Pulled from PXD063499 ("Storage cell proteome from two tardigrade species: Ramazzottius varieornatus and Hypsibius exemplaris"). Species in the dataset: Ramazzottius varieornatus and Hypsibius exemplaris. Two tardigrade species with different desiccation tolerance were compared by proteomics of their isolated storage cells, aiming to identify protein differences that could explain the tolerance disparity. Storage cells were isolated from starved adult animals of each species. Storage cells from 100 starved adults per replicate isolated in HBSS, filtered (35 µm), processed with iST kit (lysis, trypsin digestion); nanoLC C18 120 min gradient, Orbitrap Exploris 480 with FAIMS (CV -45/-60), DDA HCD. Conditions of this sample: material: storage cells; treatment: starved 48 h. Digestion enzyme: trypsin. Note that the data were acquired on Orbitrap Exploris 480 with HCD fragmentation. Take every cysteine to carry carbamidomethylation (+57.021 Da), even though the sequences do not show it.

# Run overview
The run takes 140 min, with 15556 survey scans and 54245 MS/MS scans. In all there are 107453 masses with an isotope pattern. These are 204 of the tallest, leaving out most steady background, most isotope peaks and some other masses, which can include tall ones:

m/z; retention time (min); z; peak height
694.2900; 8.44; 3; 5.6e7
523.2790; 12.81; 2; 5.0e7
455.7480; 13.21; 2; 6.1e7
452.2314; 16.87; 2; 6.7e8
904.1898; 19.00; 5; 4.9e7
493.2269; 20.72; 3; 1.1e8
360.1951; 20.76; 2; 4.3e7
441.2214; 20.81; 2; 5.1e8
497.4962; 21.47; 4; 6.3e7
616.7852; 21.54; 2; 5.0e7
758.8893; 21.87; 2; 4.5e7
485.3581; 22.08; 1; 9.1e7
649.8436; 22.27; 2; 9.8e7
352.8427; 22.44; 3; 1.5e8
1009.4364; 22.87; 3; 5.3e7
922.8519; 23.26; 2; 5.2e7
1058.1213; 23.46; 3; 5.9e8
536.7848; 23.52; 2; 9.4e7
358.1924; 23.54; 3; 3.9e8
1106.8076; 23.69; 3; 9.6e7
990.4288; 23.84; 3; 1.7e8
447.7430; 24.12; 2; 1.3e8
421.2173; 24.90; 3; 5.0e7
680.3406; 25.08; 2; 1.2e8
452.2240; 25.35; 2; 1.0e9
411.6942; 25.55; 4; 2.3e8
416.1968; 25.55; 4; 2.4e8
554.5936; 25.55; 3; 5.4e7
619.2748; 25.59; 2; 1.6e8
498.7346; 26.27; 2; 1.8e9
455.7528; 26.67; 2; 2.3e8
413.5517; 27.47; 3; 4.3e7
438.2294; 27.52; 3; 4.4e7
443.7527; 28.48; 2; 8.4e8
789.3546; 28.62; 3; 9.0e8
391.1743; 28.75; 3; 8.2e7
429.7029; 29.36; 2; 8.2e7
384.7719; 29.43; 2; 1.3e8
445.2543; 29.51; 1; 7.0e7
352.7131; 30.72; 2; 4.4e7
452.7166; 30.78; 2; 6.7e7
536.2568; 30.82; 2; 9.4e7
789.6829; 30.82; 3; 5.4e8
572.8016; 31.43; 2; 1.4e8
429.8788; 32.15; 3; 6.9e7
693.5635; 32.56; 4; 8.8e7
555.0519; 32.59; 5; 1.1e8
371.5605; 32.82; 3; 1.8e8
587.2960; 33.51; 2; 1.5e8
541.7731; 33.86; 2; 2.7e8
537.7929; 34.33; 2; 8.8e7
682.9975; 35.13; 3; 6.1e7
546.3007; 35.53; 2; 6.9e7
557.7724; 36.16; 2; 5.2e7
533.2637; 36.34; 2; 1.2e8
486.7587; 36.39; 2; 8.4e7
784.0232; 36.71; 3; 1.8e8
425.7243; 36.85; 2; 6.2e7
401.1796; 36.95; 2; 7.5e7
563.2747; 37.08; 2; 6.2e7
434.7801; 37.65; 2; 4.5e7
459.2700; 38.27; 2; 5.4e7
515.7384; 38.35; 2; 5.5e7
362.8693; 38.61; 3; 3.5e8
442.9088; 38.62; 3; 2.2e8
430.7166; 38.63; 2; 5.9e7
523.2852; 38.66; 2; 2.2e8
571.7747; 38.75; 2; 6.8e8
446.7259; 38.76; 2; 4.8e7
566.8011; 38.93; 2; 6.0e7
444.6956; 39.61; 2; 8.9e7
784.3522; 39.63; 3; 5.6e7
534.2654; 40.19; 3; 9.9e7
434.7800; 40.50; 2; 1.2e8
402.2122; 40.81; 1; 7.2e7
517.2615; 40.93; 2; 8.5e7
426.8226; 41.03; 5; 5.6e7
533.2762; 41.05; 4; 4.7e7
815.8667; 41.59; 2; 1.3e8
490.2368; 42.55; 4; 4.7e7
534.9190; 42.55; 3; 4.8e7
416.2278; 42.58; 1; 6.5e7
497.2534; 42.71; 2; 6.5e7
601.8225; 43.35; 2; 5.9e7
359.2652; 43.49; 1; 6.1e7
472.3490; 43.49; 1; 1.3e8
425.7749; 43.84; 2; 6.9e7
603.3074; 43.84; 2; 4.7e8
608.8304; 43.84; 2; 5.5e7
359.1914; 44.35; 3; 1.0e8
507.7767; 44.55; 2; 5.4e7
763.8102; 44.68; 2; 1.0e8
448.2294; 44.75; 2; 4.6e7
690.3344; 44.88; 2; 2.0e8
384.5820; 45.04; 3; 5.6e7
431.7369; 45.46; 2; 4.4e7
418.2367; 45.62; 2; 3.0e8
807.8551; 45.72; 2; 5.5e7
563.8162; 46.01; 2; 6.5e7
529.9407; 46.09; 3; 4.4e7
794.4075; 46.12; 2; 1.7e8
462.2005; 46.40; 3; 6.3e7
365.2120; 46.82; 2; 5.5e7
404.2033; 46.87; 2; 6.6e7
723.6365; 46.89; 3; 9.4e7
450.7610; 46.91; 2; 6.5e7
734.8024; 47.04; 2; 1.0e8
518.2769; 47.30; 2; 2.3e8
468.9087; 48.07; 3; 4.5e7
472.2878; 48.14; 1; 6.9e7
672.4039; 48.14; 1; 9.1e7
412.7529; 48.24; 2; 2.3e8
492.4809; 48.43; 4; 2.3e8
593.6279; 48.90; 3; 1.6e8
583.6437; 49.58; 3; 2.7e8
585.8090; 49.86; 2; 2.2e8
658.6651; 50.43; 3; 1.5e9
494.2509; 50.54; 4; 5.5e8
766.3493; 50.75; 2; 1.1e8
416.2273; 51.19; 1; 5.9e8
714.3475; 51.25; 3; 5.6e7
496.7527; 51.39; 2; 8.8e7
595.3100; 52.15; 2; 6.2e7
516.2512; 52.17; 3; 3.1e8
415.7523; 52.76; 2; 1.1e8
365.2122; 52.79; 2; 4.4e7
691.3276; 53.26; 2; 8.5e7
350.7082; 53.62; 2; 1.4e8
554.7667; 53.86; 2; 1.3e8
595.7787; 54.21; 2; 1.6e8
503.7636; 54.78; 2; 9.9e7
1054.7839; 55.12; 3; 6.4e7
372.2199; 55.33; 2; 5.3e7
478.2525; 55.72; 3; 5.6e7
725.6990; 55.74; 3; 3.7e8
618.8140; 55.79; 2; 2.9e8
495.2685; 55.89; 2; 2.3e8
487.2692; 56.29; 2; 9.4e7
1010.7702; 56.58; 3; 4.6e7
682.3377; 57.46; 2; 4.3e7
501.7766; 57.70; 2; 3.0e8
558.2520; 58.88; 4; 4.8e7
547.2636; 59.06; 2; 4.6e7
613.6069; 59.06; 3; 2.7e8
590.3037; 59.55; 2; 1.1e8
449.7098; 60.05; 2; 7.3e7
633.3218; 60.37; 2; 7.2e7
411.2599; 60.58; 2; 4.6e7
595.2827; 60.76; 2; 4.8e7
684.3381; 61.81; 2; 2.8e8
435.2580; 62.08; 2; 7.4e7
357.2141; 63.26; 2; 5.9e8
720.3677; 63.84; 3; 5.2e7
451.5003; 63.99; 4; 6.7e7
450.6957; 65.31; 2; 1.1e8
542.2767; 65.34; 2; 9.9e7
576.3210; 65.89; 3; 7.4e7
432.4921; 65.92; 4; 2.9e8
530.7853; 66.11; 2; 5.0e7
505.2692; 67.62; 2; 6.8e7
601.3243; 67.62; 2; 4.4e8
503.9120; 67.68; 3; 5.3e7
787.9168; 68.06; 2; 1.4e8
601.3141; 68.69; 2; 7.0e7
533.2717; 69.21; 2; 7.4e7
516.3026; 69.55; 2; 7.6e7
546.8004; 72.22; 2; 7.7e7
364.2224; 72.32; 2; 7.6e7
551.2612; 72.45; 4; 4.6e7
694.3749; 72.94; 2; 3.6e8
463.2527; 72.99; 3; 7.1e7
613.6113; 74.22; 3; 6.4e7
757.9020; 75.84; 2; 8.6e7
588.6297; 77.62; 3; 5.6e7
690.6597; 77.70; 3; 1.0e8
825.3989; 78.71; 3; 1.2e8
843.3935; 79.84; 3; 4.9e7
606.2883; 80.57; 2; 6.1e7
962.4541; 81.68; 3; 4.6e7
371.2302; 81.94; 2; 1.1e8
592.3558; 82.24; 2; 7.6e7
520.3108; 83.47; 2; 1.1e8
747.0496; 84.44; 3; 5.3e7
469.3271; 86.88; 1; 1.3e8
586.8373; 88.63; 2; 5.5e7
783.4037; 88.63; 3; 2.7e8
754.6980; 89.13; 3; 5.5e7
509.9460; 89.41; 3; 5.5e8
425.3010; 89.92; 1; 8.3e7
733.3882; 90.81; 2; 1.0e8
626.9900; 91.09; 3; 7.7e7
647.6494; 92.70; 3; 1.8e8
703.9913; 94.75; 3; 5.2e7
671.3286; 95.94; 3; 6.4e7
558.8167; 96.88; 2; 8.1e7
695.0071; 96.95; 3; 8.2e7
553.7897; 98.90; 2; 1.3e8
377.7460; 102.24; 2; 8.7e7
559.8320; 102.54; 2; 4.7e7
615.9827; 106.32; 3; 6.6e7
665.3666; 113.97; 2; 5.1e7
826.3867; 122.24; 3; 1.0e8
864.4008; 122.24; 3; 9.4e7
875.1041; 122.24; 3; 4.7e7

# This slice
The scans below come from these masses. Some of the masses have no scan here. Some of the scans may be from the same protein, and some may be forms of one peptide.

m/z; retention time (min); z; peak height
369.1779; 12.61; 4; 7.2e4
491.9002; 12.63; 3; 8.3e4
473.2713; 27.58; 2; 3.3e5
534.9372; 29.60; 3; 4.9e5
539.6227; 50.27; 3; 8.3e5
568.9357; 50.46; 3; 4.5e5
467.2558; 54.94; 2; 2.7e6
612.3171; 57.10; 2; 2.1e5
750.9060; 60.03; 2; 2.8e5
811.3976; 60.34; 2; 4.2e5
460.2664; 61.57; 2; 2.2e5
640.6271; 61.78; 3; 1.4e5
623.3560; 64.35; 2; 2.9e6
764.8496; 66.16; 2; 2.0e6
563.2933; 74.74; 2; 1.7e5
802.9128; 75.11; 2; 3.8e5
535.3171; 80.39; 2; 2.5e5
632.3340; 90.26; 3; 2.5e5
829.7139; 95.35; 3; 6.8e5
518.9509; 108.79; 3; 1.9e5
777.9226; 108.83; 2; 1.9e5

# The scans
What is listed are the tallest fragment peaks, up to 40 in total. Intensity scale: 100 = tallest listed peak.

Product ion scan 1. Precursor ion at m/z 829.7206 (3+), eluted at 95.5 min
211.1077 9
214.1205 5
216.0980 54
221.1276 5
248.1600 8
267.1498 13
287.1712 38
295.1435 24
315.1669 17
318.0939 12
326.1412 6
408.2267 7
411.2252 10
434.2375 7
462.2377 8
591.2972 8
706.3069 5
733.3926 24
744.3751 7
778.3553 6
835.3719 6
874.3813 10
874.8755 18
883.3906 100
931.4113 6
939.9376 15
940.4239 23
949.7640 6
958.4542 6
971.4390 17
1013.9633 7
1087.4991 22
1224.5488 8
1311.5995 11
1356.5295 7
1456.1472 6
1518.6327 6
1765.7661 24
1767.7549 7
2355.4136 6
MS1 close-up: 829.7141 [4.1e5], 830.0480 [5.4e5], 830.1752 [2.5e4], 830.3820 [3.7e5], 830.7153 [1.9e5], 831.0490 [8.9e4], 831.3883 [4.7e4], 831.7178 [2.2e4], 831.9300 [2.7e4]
Best match: TGGVFFIPNNESHEDVFGEYTK
Confidence in the match: 0.99
Other contenders: none close
Peak labels: int(GGV) at 214.1205, b3 at 216.0980, y2 at 248.1600, int(FF-CO) at 267.1498, a4 at 287.1712, int(FF) at 295.1435, b4 at 315.1669, int(FFI) at 408.2267, y3 at 411.2252, a5 at 434.2375, b5 at 462.2377, b6-H2O at 591.2972, y15-H2O²⁺ at 874.3813, y15-NH3²⁺ at 874.8755, y15²⁺ at 883.3906, y16-NH3²⁺ at 931.4113, y16²⁺ at 939.9376, y8 at 958.4542, y9 at 1087.4991, y10 at 1224.5488, y11 at 1311.5995, y15 at 1765.7661

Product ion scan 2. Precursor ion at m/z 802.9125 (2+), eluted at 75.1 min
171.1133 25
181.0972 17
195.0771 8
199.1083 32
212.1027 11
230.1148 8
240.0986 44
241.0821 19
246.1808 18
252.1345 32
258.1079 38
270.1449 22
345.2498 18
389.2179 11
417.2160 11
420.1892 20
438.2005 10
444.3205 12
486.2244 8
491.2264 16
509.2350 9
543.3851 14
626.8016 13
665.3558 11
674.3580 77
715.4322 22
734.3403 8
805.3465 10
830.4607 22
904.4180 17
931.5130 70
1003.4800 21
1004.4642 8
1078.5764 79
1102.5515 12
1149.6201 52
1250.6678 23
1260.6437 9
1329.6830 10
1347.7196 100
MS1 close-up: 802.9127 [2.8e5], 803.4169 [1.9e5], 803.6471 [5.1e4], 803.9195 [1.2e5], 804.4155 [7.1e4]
Best match: EQPTAFTDGDVVVVK
Confidence in the match: 0.99
Other contenders: none close
Peak labels: int(PT-CO) at 171.1133, int(PT-H2O) at 181.0972, int(PT) at 199.1083, a2 at 230.1148, b2-H2O at 240.0986, b2-NH3 at 241.0821, y2 at 246.1808, int(PTA-H2O) at 252.1345, b2 at 258.1079, int(PTA) at 270.1449, y3 at 345.2498, int(PTAF) at 417.2160, b4-H2O at 438.2005, y4 at 444.3205, b5-H2O at 509.2350, y5 at 543.3851, y13-H2O²⁺ at 665.3558, y13²⁺ at 674.3580, y7 at 715.4322, y8 at 830.4607, y9 at 931.5130, y10 at 1078.5764, y11 at 1149.6201, y12 at 1250.6678, y13-H2O at 1329.6830, y13 at 1347.7196

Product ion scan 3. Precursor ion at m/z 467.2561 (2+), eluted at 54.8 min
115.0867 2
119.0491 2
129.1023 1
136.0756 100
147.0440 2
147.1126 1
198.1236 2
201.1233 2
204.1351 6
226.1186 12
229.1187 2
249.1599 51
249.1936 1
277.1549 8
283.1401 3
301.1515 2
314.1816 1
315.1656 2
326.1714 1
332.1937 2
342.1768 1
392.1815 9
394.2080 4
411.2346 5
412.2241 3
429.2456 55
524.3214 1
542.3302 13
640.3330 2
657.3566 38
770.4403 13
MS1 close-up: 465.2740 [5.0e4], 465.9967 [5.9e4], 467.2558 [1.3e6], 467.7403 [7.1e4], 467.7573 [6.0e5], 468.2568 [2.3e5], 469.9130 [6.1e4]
Best match: YLDLPQGK
Confidence in the match: 0.99
Other contenders: none close
Peak labels: y1-H2O at 129.1023, imm Y at 136.0756, y1 at 147.1126, int(PQ-CO) at 198.1236, int(LD-CO) at 201.1233, y2 at 204.1351, int(PQ) at 226.1186, int(LD) at 229.1187, a2 at 249.1599, b2 at 277.1549, int(PQG) at 283.1401, y3-H2O at 314.1816, y3-NH3 at 315.1656, int(DLP) at 326.1714, y3 at 332.1937, b3 at 392.1815, y4-H2O at 411.2346, y4 at 429.2456, y5 at 542.3302, y6-NH3 at 640.3330, y6 at 657.3566, y7 at 770.4403

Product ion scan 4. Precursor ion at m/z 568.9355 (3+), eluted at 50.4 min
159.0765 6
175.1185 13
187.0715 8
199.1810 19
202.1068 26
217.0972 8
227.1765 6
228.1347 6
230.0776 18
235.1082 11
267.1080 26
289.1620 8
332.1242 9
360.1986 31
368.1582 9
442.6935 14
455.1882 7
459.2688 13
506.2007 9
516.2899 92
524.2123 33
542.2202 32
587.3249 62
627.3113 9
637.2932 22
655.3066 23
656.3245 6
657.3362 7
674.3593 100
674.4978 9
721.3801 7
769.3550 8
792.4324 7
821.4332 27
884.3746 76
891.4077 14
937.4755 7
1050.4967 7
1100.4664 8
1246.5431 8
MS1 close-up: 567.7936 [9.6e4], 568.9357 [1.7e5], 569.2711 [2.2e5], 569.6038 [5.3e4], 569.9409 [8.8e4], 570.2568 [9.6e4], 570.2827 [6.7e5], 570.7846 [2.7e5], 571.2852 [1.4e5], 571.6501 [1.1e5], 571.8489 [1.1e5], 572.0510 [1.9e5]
Best match: HETSSINDFSAGVANR
Confidence in the match: 0.99
Other contenders: none close
Peak labels: int(SA) at 159.0765, y1 at 175.1185, int(FS-H2O) at 217.0972, int(IN) at 228.1347, int(ND) at 230.0776, int(FS) at 235.1082, b2 at 267.1080, y2 at 289.1620, y3 at 360.1986, b3 at 368.1582, b8²⁺ at 442.6935, b4 at 455.1882, y4 at 459.2688, y5 at 516.2899, b5-H2O at 524.2123, b5 at 542.2202, y6 at 587.3249, a6 at 627.3113, b6-H2O at 637.2932, b6 at 655.3066, y7-NH3 at 657.3362, y7 at 674.3593, b7 at 769.3550, y8 at 821.4332, b8 at 884.3746, y10 at 1050.4967, b10-H2O at 1100.4664, b12 at 1246.5431

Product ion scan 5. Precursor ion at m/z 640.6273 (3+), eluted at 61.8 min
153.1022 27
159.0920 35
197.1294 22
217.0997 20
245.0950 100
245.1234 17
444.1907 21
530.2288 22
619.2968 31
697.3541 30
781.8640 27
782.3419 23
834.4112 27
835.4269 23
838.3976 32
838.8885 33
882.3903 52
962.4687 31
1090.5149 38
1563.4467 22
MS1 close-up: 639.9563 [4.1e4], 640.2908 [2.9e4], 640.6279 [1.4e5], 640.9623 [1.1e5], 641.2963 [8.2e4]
Best match: PM(+15.99)IGDWNGAGAHTNFSTK
Confidence in the match: 0.85
Other contenders: something else, probability 0.15
Peak labels: y3-H2O²⁺ at 159.0920, a2 at 217.0997, b2 at 245.0950, b5 at 530.2288, precursor-CH4SO³⁺ at 619.2968, y6 at 697.3541, y15²⁺ at 781.8640, y7 at 834.4112, y16²⁺ at 838.3976, y9 at 962.4687, y11 at 1090.5149

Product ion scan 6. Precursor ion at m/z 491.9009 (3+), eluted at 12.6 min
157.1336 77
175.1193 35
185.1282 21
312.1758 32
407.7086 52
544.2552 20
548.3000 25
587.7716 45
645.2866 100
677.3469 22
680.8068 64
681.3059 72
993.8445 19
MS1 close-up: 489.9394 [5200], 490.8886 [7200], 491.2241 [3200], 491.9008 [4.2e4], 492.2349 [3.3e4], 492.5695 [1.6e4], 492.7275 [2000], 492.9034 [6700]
Best match: LADSGTDHEHVHR
Confidence in the match: 0.99
Other contenders: none close
Peak labels: a2 at 157.1336, y1 at 175.1193, b2 at 185.1282, y2 at 312.1758, y6²⁺ at 407.7086, y9²⁺ at 544.2552, y4 at 548.3000, y10²⁺ at 587.7716, y11²⁺ at 645.2866, y5 at 677.3469, y12²⁺ at 680.8068, y12²⁺ isotope at 681.3059

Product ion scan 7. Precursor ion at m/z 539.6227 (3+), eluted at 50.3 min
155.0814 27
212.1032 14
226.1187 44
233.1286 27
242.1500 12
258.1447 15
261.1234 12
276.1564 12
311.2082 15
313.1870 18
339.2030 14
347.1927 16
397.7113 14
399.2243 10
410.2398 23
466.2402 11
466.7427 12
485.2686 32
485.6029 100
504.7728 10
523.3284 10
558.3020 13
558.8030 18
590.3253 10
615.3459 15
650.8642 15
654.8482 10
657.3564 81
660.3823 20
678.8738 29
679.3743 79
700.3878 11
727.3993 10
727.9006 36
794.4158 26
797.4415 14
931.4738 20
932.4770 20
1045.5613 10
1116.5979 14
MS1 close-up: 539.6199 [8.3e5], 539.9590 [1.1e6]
Best match: no confident match

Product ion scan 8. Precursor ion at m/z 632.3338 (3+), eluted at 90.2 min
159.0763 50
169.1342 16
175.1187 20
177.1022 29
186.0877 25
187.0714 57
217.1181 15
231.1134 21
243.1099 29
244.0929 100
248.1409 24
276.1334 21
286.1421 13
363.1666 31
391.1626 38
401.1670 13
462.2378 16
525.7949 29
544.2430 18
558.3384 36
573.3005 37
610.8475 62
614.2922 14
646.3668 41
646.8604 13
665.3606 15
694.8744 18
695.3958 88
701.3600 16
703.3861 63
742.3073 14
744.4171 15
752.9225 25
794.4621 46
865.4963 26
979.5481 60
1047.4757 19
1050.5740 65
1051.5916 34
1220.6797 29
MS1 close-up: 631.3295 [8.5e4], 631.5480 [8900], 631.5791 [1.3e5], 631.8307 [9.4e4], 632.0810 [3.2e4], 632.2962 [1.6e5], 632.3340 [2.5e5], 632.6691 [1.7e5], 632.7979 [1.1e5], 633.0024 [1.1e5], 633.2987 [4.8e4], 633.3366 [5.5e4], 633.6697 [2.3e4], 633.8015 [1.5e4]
Best match: DAGFVNAGLANAVHAQLAR
Confidence in the match: 0.99
Other contenders: none close
Peak labels: a2 at 159.0763, y1 at 175.1187, int(NA) at 186.0877, b2 at 187.0714, int(NAG) at 243.1099, b3 at 244.0929, int(AGF) at 276.1334, a4 at 363.1666, b4 at 391.1626, y10²⁺ at 525.7949, y5 at 558.3384, y12²⁺ at 610.8475, y13²⁺ at 646.3668, y14-NH3²⁺ at 694.8744, y6 at 695.3958, y14²⁺ at 703.3861, y15-NH3²⁺ at 744.4171, y15²⁺ at 752.9225, y7 at 794.4621, y8 at 865.4963, y9 at 979.5481, y10 at 1050.5740, y12 at 1220.6797

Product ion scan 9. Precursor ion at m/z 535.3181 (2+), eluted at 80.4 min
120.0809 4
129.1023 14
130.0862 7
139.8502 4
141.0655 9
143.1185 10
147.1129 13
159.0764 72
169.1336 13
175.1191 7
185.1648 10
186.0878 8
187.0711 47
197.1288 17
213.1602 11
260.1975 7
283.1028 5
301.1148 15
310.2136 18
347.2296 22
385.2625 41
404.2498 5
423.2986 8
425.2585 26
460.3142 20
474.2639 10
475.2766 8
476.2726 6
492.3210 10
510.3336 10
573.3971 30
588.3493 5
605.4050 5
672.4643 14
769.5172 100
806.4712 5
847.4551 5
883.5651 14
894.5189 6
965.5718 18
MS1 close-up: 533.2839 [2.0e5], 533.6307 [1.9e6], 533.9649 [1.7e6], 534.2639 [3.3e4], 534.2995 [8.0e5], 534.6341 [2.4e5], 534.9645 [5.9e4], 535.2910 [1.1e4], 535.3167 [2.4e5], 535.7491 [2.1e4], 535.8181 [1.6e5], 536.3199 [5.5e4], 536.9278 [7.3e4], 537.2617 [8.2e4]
Best match: DANPVLISLK
Confidence in the match: 0.99
Other contenders: none close
Peak labels: y1-H2O at 129.1023, y1-NH3 at 130.0862, y1 at 147.1129, a2 at 159.0764, int(PV-CO) at 169.1336, int(VL-CO) at 185.1648, int(AN) at 186.0878, b2 at 187.0711, int(PV) at 197.1288, int(VL) at 213.1602, y2 at 260.1975, b3-H2O at 283.1028, b3 at 301.1148, int(PVL) at 310.2136, y3 at 347.2296, y7²⁺ at 385.2625, int(PVLI) at 423.2986, y4 at 460.3142, y5 at 573.3971, y6 at 672.4643, y7 at 769.5172, y8 at 883.5651

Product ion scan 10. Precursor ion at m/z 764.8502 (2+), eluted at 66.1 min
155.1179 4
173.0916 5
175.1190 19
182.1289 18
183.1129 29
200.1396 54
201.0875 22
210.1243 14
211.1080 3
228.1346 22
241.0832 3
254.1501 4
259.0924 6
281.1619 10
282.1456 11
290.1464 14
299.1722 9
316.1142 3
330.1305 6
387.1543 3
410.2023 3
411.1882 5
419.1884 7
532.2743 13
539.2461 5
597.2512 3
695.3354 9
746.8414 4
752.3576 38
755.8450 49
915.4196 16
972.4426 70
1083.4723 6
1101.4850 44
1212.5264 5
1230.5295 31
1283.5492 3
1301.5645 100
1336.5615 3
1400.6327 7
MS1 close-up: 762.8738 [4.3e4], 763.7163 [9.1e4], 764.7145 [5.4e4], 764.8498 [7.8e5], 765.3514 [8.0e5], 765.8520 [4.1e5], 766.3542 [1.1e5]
Best match: QVAEEGYGYLEDR
Confidence in the match: 0.99
Other contenders: none close
Peak labels: int(AE-CO) at 173.0916, y1 at 175.1190, a2 at 200.1396, int(AE) at 201.0875, b2-H2O at 210.1243, b2-NH3 at 211.1080, b2 at 228.1346, int(EE-H2O) at 241.0832, int(EE) at 259.0924, b3-H2O at 281.1619, b3-NH3 at 282.1456, y2 at 290.1464, b3 at 299.1722, int(EEG) at 316.1142, int(AEE) at 330.1305, int(AEEG) at 387.1543, b4-H2O at 410.2023, b4-NH3 at 411.1882, y3 at 419.1884, y4 at 532.2743, b5-H2O at 539.2461, b6-NH3 at 597.2512, y5 at 695.3354, y6 at 752.3576, precursor-H2O²⁺ at 755.8450, y7 at 915.4196, y8 at 972.4426, y9-H2O at 1083.4723, y9 at 1101.4850, y10-H2O at 1212.5264, y10 at 1230.5295, y11-H2O at 1283.5492, y11 at 1301.5645, b12-H2O at 1336.5615, y12 at 1400.6327

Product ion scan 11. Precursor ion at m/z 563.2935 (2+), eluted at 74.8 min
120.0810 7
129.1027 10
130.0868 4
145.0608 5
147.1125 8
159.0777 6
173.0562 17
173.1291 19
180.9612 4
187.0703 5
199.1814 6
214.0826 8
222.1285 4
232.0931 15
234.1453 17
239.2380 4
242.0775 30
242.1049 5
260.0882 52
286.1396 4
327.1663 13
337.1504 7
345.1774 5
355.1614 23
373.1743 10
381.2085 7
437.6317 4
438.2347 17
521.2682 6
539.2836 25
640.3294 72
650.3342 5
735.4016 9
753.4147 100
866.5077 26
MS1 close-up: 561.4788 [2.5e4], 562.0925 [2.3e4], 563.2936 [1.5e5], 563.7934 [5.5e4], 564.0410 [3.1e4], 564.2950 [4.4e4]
Best match: DGSILTTGFSK
Confidence in the match: 0.99
Other contenders: none close
Peak labels: imm F at 120.0810, y1-H2O at 129.1027, y1-NH3 at 130.0868, a2 at 145.0608, y1 at 147.1125, int(TG) at 159.0777, b2 at 173.0562, a3 at 232.0931, y2 at 234.1453, b3-H2O at 242.0775, b3 at 260.0882, a4 at 345.1774, b4-H2O at 355.1614, b4 at 373.1743, y4 at 438.2347, y5-H2O at 521.2682, y5 at 539.2836, y6 at 640.3294, y7-H2O at 735.4016, y7 at 753.4147, y8 at 866.5077

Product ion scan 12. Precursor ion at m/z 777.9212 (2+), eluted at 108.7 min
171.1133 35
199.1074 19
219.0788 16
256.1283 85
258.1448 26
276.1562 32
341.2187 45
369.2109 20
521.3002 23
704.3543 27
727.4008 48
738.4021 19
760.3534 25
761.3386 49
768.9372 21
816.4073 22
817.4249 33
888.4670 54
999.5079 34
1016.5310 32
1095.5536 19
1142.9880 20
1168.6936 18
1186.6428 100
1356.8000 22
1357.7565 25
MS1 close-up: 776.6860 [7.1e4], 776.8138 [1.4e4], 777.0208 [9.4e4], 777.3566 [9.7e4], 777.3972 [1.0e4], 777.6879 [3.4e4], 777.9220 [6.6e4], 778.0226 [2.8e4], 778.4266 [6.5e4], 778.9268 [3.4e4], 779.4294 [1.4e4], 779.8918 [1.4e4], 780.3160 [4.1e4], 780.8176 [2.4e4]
Best match: TPGIGLQAIEDAIEK
Confidence in the match: 0.99
Other contenders: none close
Peak labels: a2 at 171.1133, b2 at 199.1074, b3 at 256.1283, y2-H2O at 258.1448, y2 at 276.1562, a4 at 341.2187, b4 at 369.2109, b6-H2O at 521.3002, y6 at 704.3543, y14²⁺ at 727.4008, b8 at 738.4021, y7 at 817.4249, y8 at 888.4670, y9-NH3 at 999.5079, y9 at 1016.5310, b11 at 1095.5536, y11 at 1186.6428

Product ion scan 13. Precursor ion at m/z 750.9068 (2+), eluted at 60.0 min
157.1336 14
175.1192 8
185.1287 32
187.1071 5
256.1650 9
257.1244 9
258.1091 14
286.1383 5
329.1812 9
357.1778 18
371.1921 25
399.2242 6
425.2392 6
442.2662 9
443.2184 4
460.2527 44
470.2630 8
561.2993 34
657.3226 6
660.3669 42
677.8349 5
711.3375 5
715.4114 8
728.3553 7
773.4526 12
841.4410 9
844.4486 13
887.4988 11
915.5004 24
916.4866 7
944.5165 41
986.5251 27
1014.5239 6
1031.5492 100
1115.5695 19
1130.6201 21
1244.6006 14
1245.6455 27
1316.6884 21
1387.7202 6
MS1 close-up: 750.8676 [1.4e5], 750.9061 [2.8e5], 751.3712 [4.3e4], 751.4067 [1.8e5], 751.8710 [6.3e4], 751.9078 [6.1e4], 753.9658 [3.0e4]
Best match: IAADVSGNIVTPSTR
Confidence in the match: 0.99
Other contenders: none close
Peak labels: a2 at 157.1336, y1 at 175.1192, b2 at 185.1287, int(VS) at 187.1071, b3 at 256.1650, int(AAD) at 258.1091, int(ADV) at 286.1383, int(AADV) at 357.1778, b4 at 371.1921, a5 at 442.2662, y4 at 460.2527, b5 at 470.2630, y5 at 561.2993, y6 at 660.3669, b8-NH3 at 711.3375, b8 at 728.3553, y7 at 773.4526, b9 at 841.4410, y8 at 887.4988, y9 at 944.5165, y10-NH3 at 1014.5239, y10 at 1031.5492, y11 at 1130.6201, y12 at 1245.6455, y13 at 1316.6884, y14 at 1387.7202
Probable co-eluting peptide: AGQEEAAEQVEALR, charge 2, m/z 750.87; its peaks: b3 at 257.1244, y6 at 715.4114, y7 at 844.4486, y9 at 986.5251, y10 at 1115.5695

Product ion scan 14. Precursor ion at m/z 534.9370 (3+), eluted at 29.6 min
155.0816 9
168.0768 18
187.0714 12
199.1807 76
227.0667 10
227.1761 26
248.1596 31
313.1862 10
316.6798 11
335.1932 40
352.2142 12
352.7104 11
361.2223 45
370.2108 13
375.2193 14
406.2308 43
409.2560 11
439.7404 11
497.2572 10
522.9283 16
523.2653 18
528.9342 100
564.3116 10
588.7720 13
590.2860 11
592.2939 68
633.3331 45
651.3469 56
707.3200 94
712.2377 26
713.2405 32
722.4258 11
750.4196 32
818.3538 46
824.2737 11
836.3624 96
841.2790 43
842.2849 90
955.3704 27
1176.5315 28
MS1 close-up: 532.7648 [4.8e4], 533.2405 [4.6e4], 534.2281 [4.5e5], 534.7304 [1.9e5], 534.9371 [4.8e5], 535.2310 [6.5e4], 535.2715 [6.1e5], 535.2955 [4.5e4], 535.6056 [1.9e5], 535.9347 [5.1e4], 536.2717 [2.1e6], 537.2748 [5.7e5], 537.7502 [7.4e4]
Best match: QGIKPGSVEDGEASTK
Confidence in the match: 0.90
Other contenders: none close
Peak labels: int(PG) at 155.0816, b2-H2O at 168.0768, int(GE) at 187.0714, y2 at 248.1596, y3 at 335.1932, int(KPGS) at 370.2108, b8-H2O²⁺ at 375.2193, y4 at 406.2308, b4-H2O at 409.2560, b9-H2O²⁺ at 439.7404, b10-H2O²⁺ at 497.2572, precursor-H2O³⁺ at 528.9342, b6-NH3 at 564.3116, y12²⁺ at 588.7720, b12-H2O²⁺ at 590.2860, y6 at 592.2939, b7-NH3 at 651.3469, y7 at 707.3200, b8-NH3 at 750.4196, y8-H2O at 818.3538, y8 at 836.3624, y12 at 1176.5315

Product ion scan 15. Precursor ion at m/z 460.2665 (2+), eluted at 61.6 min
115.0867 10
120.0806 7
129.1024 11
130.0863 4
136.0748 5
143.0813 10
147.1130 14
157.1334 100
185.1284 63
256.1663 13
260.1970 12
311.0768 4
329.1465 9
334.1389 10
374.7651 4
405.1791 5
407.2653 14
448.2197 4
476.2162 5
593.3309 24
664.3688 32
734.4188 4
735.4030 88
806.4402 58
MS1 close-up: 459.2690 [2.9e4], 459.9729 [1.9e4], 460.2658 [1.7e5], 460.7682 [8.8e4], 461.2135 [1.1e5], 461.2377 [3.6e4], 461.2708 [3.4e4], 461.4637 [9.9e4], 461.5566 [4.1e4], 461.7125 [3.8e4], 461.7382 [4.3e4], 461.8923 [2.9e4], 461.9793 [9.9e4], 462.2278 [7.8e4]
Best match: LAAAGEFLK
Confidence in the match: 0.99
Other contenders: none close
Peak labels: int(AA-CO) at 115.0867, imm F at 120.0806, y1-H2O at 129.1024, y1-NH3 at 130.0863, int(AA) at 143.0813, y1 at 147.1130, a2 at 157.1334, b2 at 185.1284, b3 at 256.1663, y2 at 260.1970, int(AAGE) at 329.1465, int(GEF) at 334.1389, int(AGEF) at 405.1791, y3 at 407.2653, y5 at 593.3309, y6 at 664.3688, y7 at 735.4030, y8 at 806.4402

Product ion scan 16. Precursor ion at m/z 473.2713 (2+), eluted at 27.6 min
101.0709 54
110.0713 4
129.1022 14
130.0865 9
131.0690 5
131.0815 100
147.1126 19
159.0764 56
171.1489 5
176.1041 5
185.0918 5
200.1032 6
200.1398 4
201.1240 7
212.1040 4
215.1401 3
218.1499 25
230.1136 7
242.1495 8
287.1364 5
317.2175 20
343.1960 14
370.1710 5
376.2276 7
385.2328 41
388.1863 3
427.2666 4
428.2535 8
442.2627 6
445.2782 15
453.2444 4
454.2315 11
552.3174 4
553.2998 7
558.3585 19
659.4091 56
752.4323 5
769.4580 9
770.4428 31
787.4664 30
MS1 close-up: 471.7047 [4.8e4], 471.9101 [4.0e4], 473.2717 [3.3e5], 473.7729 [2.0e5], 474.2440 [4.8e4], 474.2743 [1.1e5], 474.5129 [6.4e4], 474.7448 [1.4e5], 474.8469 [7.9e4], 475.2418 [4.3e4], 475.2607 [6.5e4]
Best match: SAQTLQVAK
Confidence in the match: 0.99
Other contenders: none close
Peak labels: imm Q at 101.0709, y1-H2O at 129.1022, y1-NH3 at 130.0865, a2 at 131.0815, y1 at 147.1126, b2 at 159.0764, int(AQ) at 200.1032, y2-H2O at 200.1398, y2-NH3 at 201.1240, int(QT-H2O) at 212.1040, int(TL) at 215.1401, y2 at 218.1499, int(QT) at 230.1136, int(LQ) at 242.1495, b3 at 287.1364, y3 at 317.2175, int(QTL) at 343.1960, b4-H2O at 370.1710, y7-H2O²⁺ at 385.2328, b4 at 388.1863, y4-H2O at 427.2666, y4-NH3 at 428.2535, int(TLQV) at 442.2627, y4 at 445.2782, y5 at 558.3585, y6 at 659.4091, y7-H2O at 769.4580, y7-NH3 at 770.4428, y7 at 787.4664

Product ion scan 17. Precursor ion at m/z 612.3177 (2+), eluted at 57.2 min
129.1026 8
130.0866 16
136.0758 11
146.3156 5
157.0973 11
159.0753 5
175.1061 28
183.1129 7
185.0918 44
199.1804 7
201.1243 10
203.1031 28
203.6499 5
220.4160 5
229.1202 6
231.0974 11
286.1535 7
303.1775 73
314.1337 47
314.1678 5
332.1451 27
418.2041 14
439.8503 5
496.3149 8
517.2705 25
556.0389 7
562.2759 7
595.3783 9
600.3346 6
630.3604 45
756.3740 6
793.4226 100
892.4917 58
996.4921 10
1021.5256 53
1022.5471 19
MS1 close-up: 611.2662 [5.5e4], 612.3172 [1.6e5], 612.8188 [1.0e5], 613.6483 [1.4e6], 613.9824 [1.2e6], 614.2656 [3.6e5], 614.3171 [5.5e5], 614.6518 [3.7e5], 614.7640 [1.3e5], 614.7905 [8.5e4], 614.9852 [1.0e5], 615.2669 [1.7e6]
Best match: TTEVYLVDQR
Confidence in the match: 0.99
Other contenders: none close
Peak labels: imm Y at 136.0758, a2 at 175.1061, b2-H2O at 185.0918, int(EV-CO) at 201.1243, b2 at 203.1031, int(EV) at 229.1202, int(TE) at 231.0974, y2-NH3 at 286.1535, y2 at 303.1775, b3-H2O at 314.1337, b3 at 332.1451, y3 at 418.2041, y4 at 517.2705, y5 at 630.3604, y6 at 793.4226, y7 at 892.4917, y8 at 1021.5256

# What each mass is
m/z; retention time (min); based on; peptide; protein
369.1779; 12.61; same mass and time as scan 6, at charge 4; LADSGTDHEHVHR; GST C-terminal domain-containing protein (A0A1D1UT42)
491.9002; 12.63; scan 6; LADSGTDHEHVHR; GST C-terminal domain-containing protein (A0A1D1UT42)
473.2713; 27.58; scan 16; SAQTLQVAK; Coronin (A0A1D1VT24)
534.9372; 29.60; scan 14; QGIKPGSVEDGEASTK; Coronin (A0A1D1VT24)
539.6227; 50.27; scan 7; unlabelled; -
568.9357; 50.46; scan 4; HETSSINDFSAGVANR; Glutamine synthetase (A0A1D1WAJ9)
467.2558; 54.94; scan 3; YLDLPQGK; Glutamine synthetase (A0A1D1WAJ9)
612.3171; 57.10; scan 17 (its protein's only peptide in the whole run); TTEVYLVDQR; MARVEL domain-containing protein (A0A1D1WAV5) (rests on one peptide)
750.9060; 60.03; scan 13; IAADVSGNIVTPSTR; FAD dependent oxidoreductase domain-containing protein (A0A1D1W6H5)
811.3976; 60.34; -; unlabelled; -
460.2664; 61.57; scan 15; LAAAGEFLK; FAD dependent oxidoreductase domain-containing protein (A0A1D1W6H5)
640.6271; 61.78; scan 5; PM(+15.99)IGDWNGAGAHTNFSTK; Glutamine synthetase (A0A1D1WAJ9)
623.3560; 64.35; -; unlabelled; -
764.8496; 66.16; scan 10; QVAEEGYGYLEDR; Glutamine synthetase (A0A1D1WAJ9)
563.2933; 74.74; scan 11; DGSILTTGFSK; Coronin (A0A1D1VT24)
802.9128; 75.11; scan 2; EQPTAFTDGDVVVVK; GST C-terminal domain-containing protein (A0A1D1UT42)
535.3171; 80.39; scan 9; DANPVLISLK; Coronin (A0A1D1VT24)
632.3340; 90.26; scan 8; DAGFVNAGLANAVHAQLAR; FAD dependent oxidoreductase domain-containing protein (A0A1D1W6H5)
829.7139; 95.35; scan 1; TGGVFFIPNNESHEDVFGEYTK; FAD dependent oxidoreductase domain-containing protein (A0A1D1W6H5)
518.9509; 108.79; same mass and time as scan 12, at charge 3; TPGIGLQAIEDAIEK; Glutamine synthetase (A0A1D1WAJ9)
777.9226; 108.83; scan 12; TPGIGLQAIEDAIEK; Glutamine synthetase (A0A1D1WAJ9)

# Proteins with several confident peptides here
- Scans 1, 8, 13 and 15: 4 peptides of FAD dependent oxidoreductase domain-containing protein (RvY_18535, A0A1D1W6H5). These scans cover residues 33-54, 92-110, 217-231 and 240-248 of its 363 residues.
- Scans 2 and 6: 2 peptides of GST C-terminal domain-containing protein (RvY_03890-1, A0A1D1UT42). These scans cover residues 326-340 and 372-384 of its 393 residues.
- Scans 3, 4, 5, 10 and 12: 5 peptides of Glutamine synthetase (RvY_18510-1, A0A1D1WAJ9). These scans cover residues 17-24, 242-259, 263-277, 305-320 and 329-341 of its 368 residues.
- Scans 9, 11, 14 and 16: 4 peptides of Coronin (RvY_14371, A0A1D1VT24). These scans cover residues 228-238, 384-393, 400-408 and 499-514 of its 519 residues.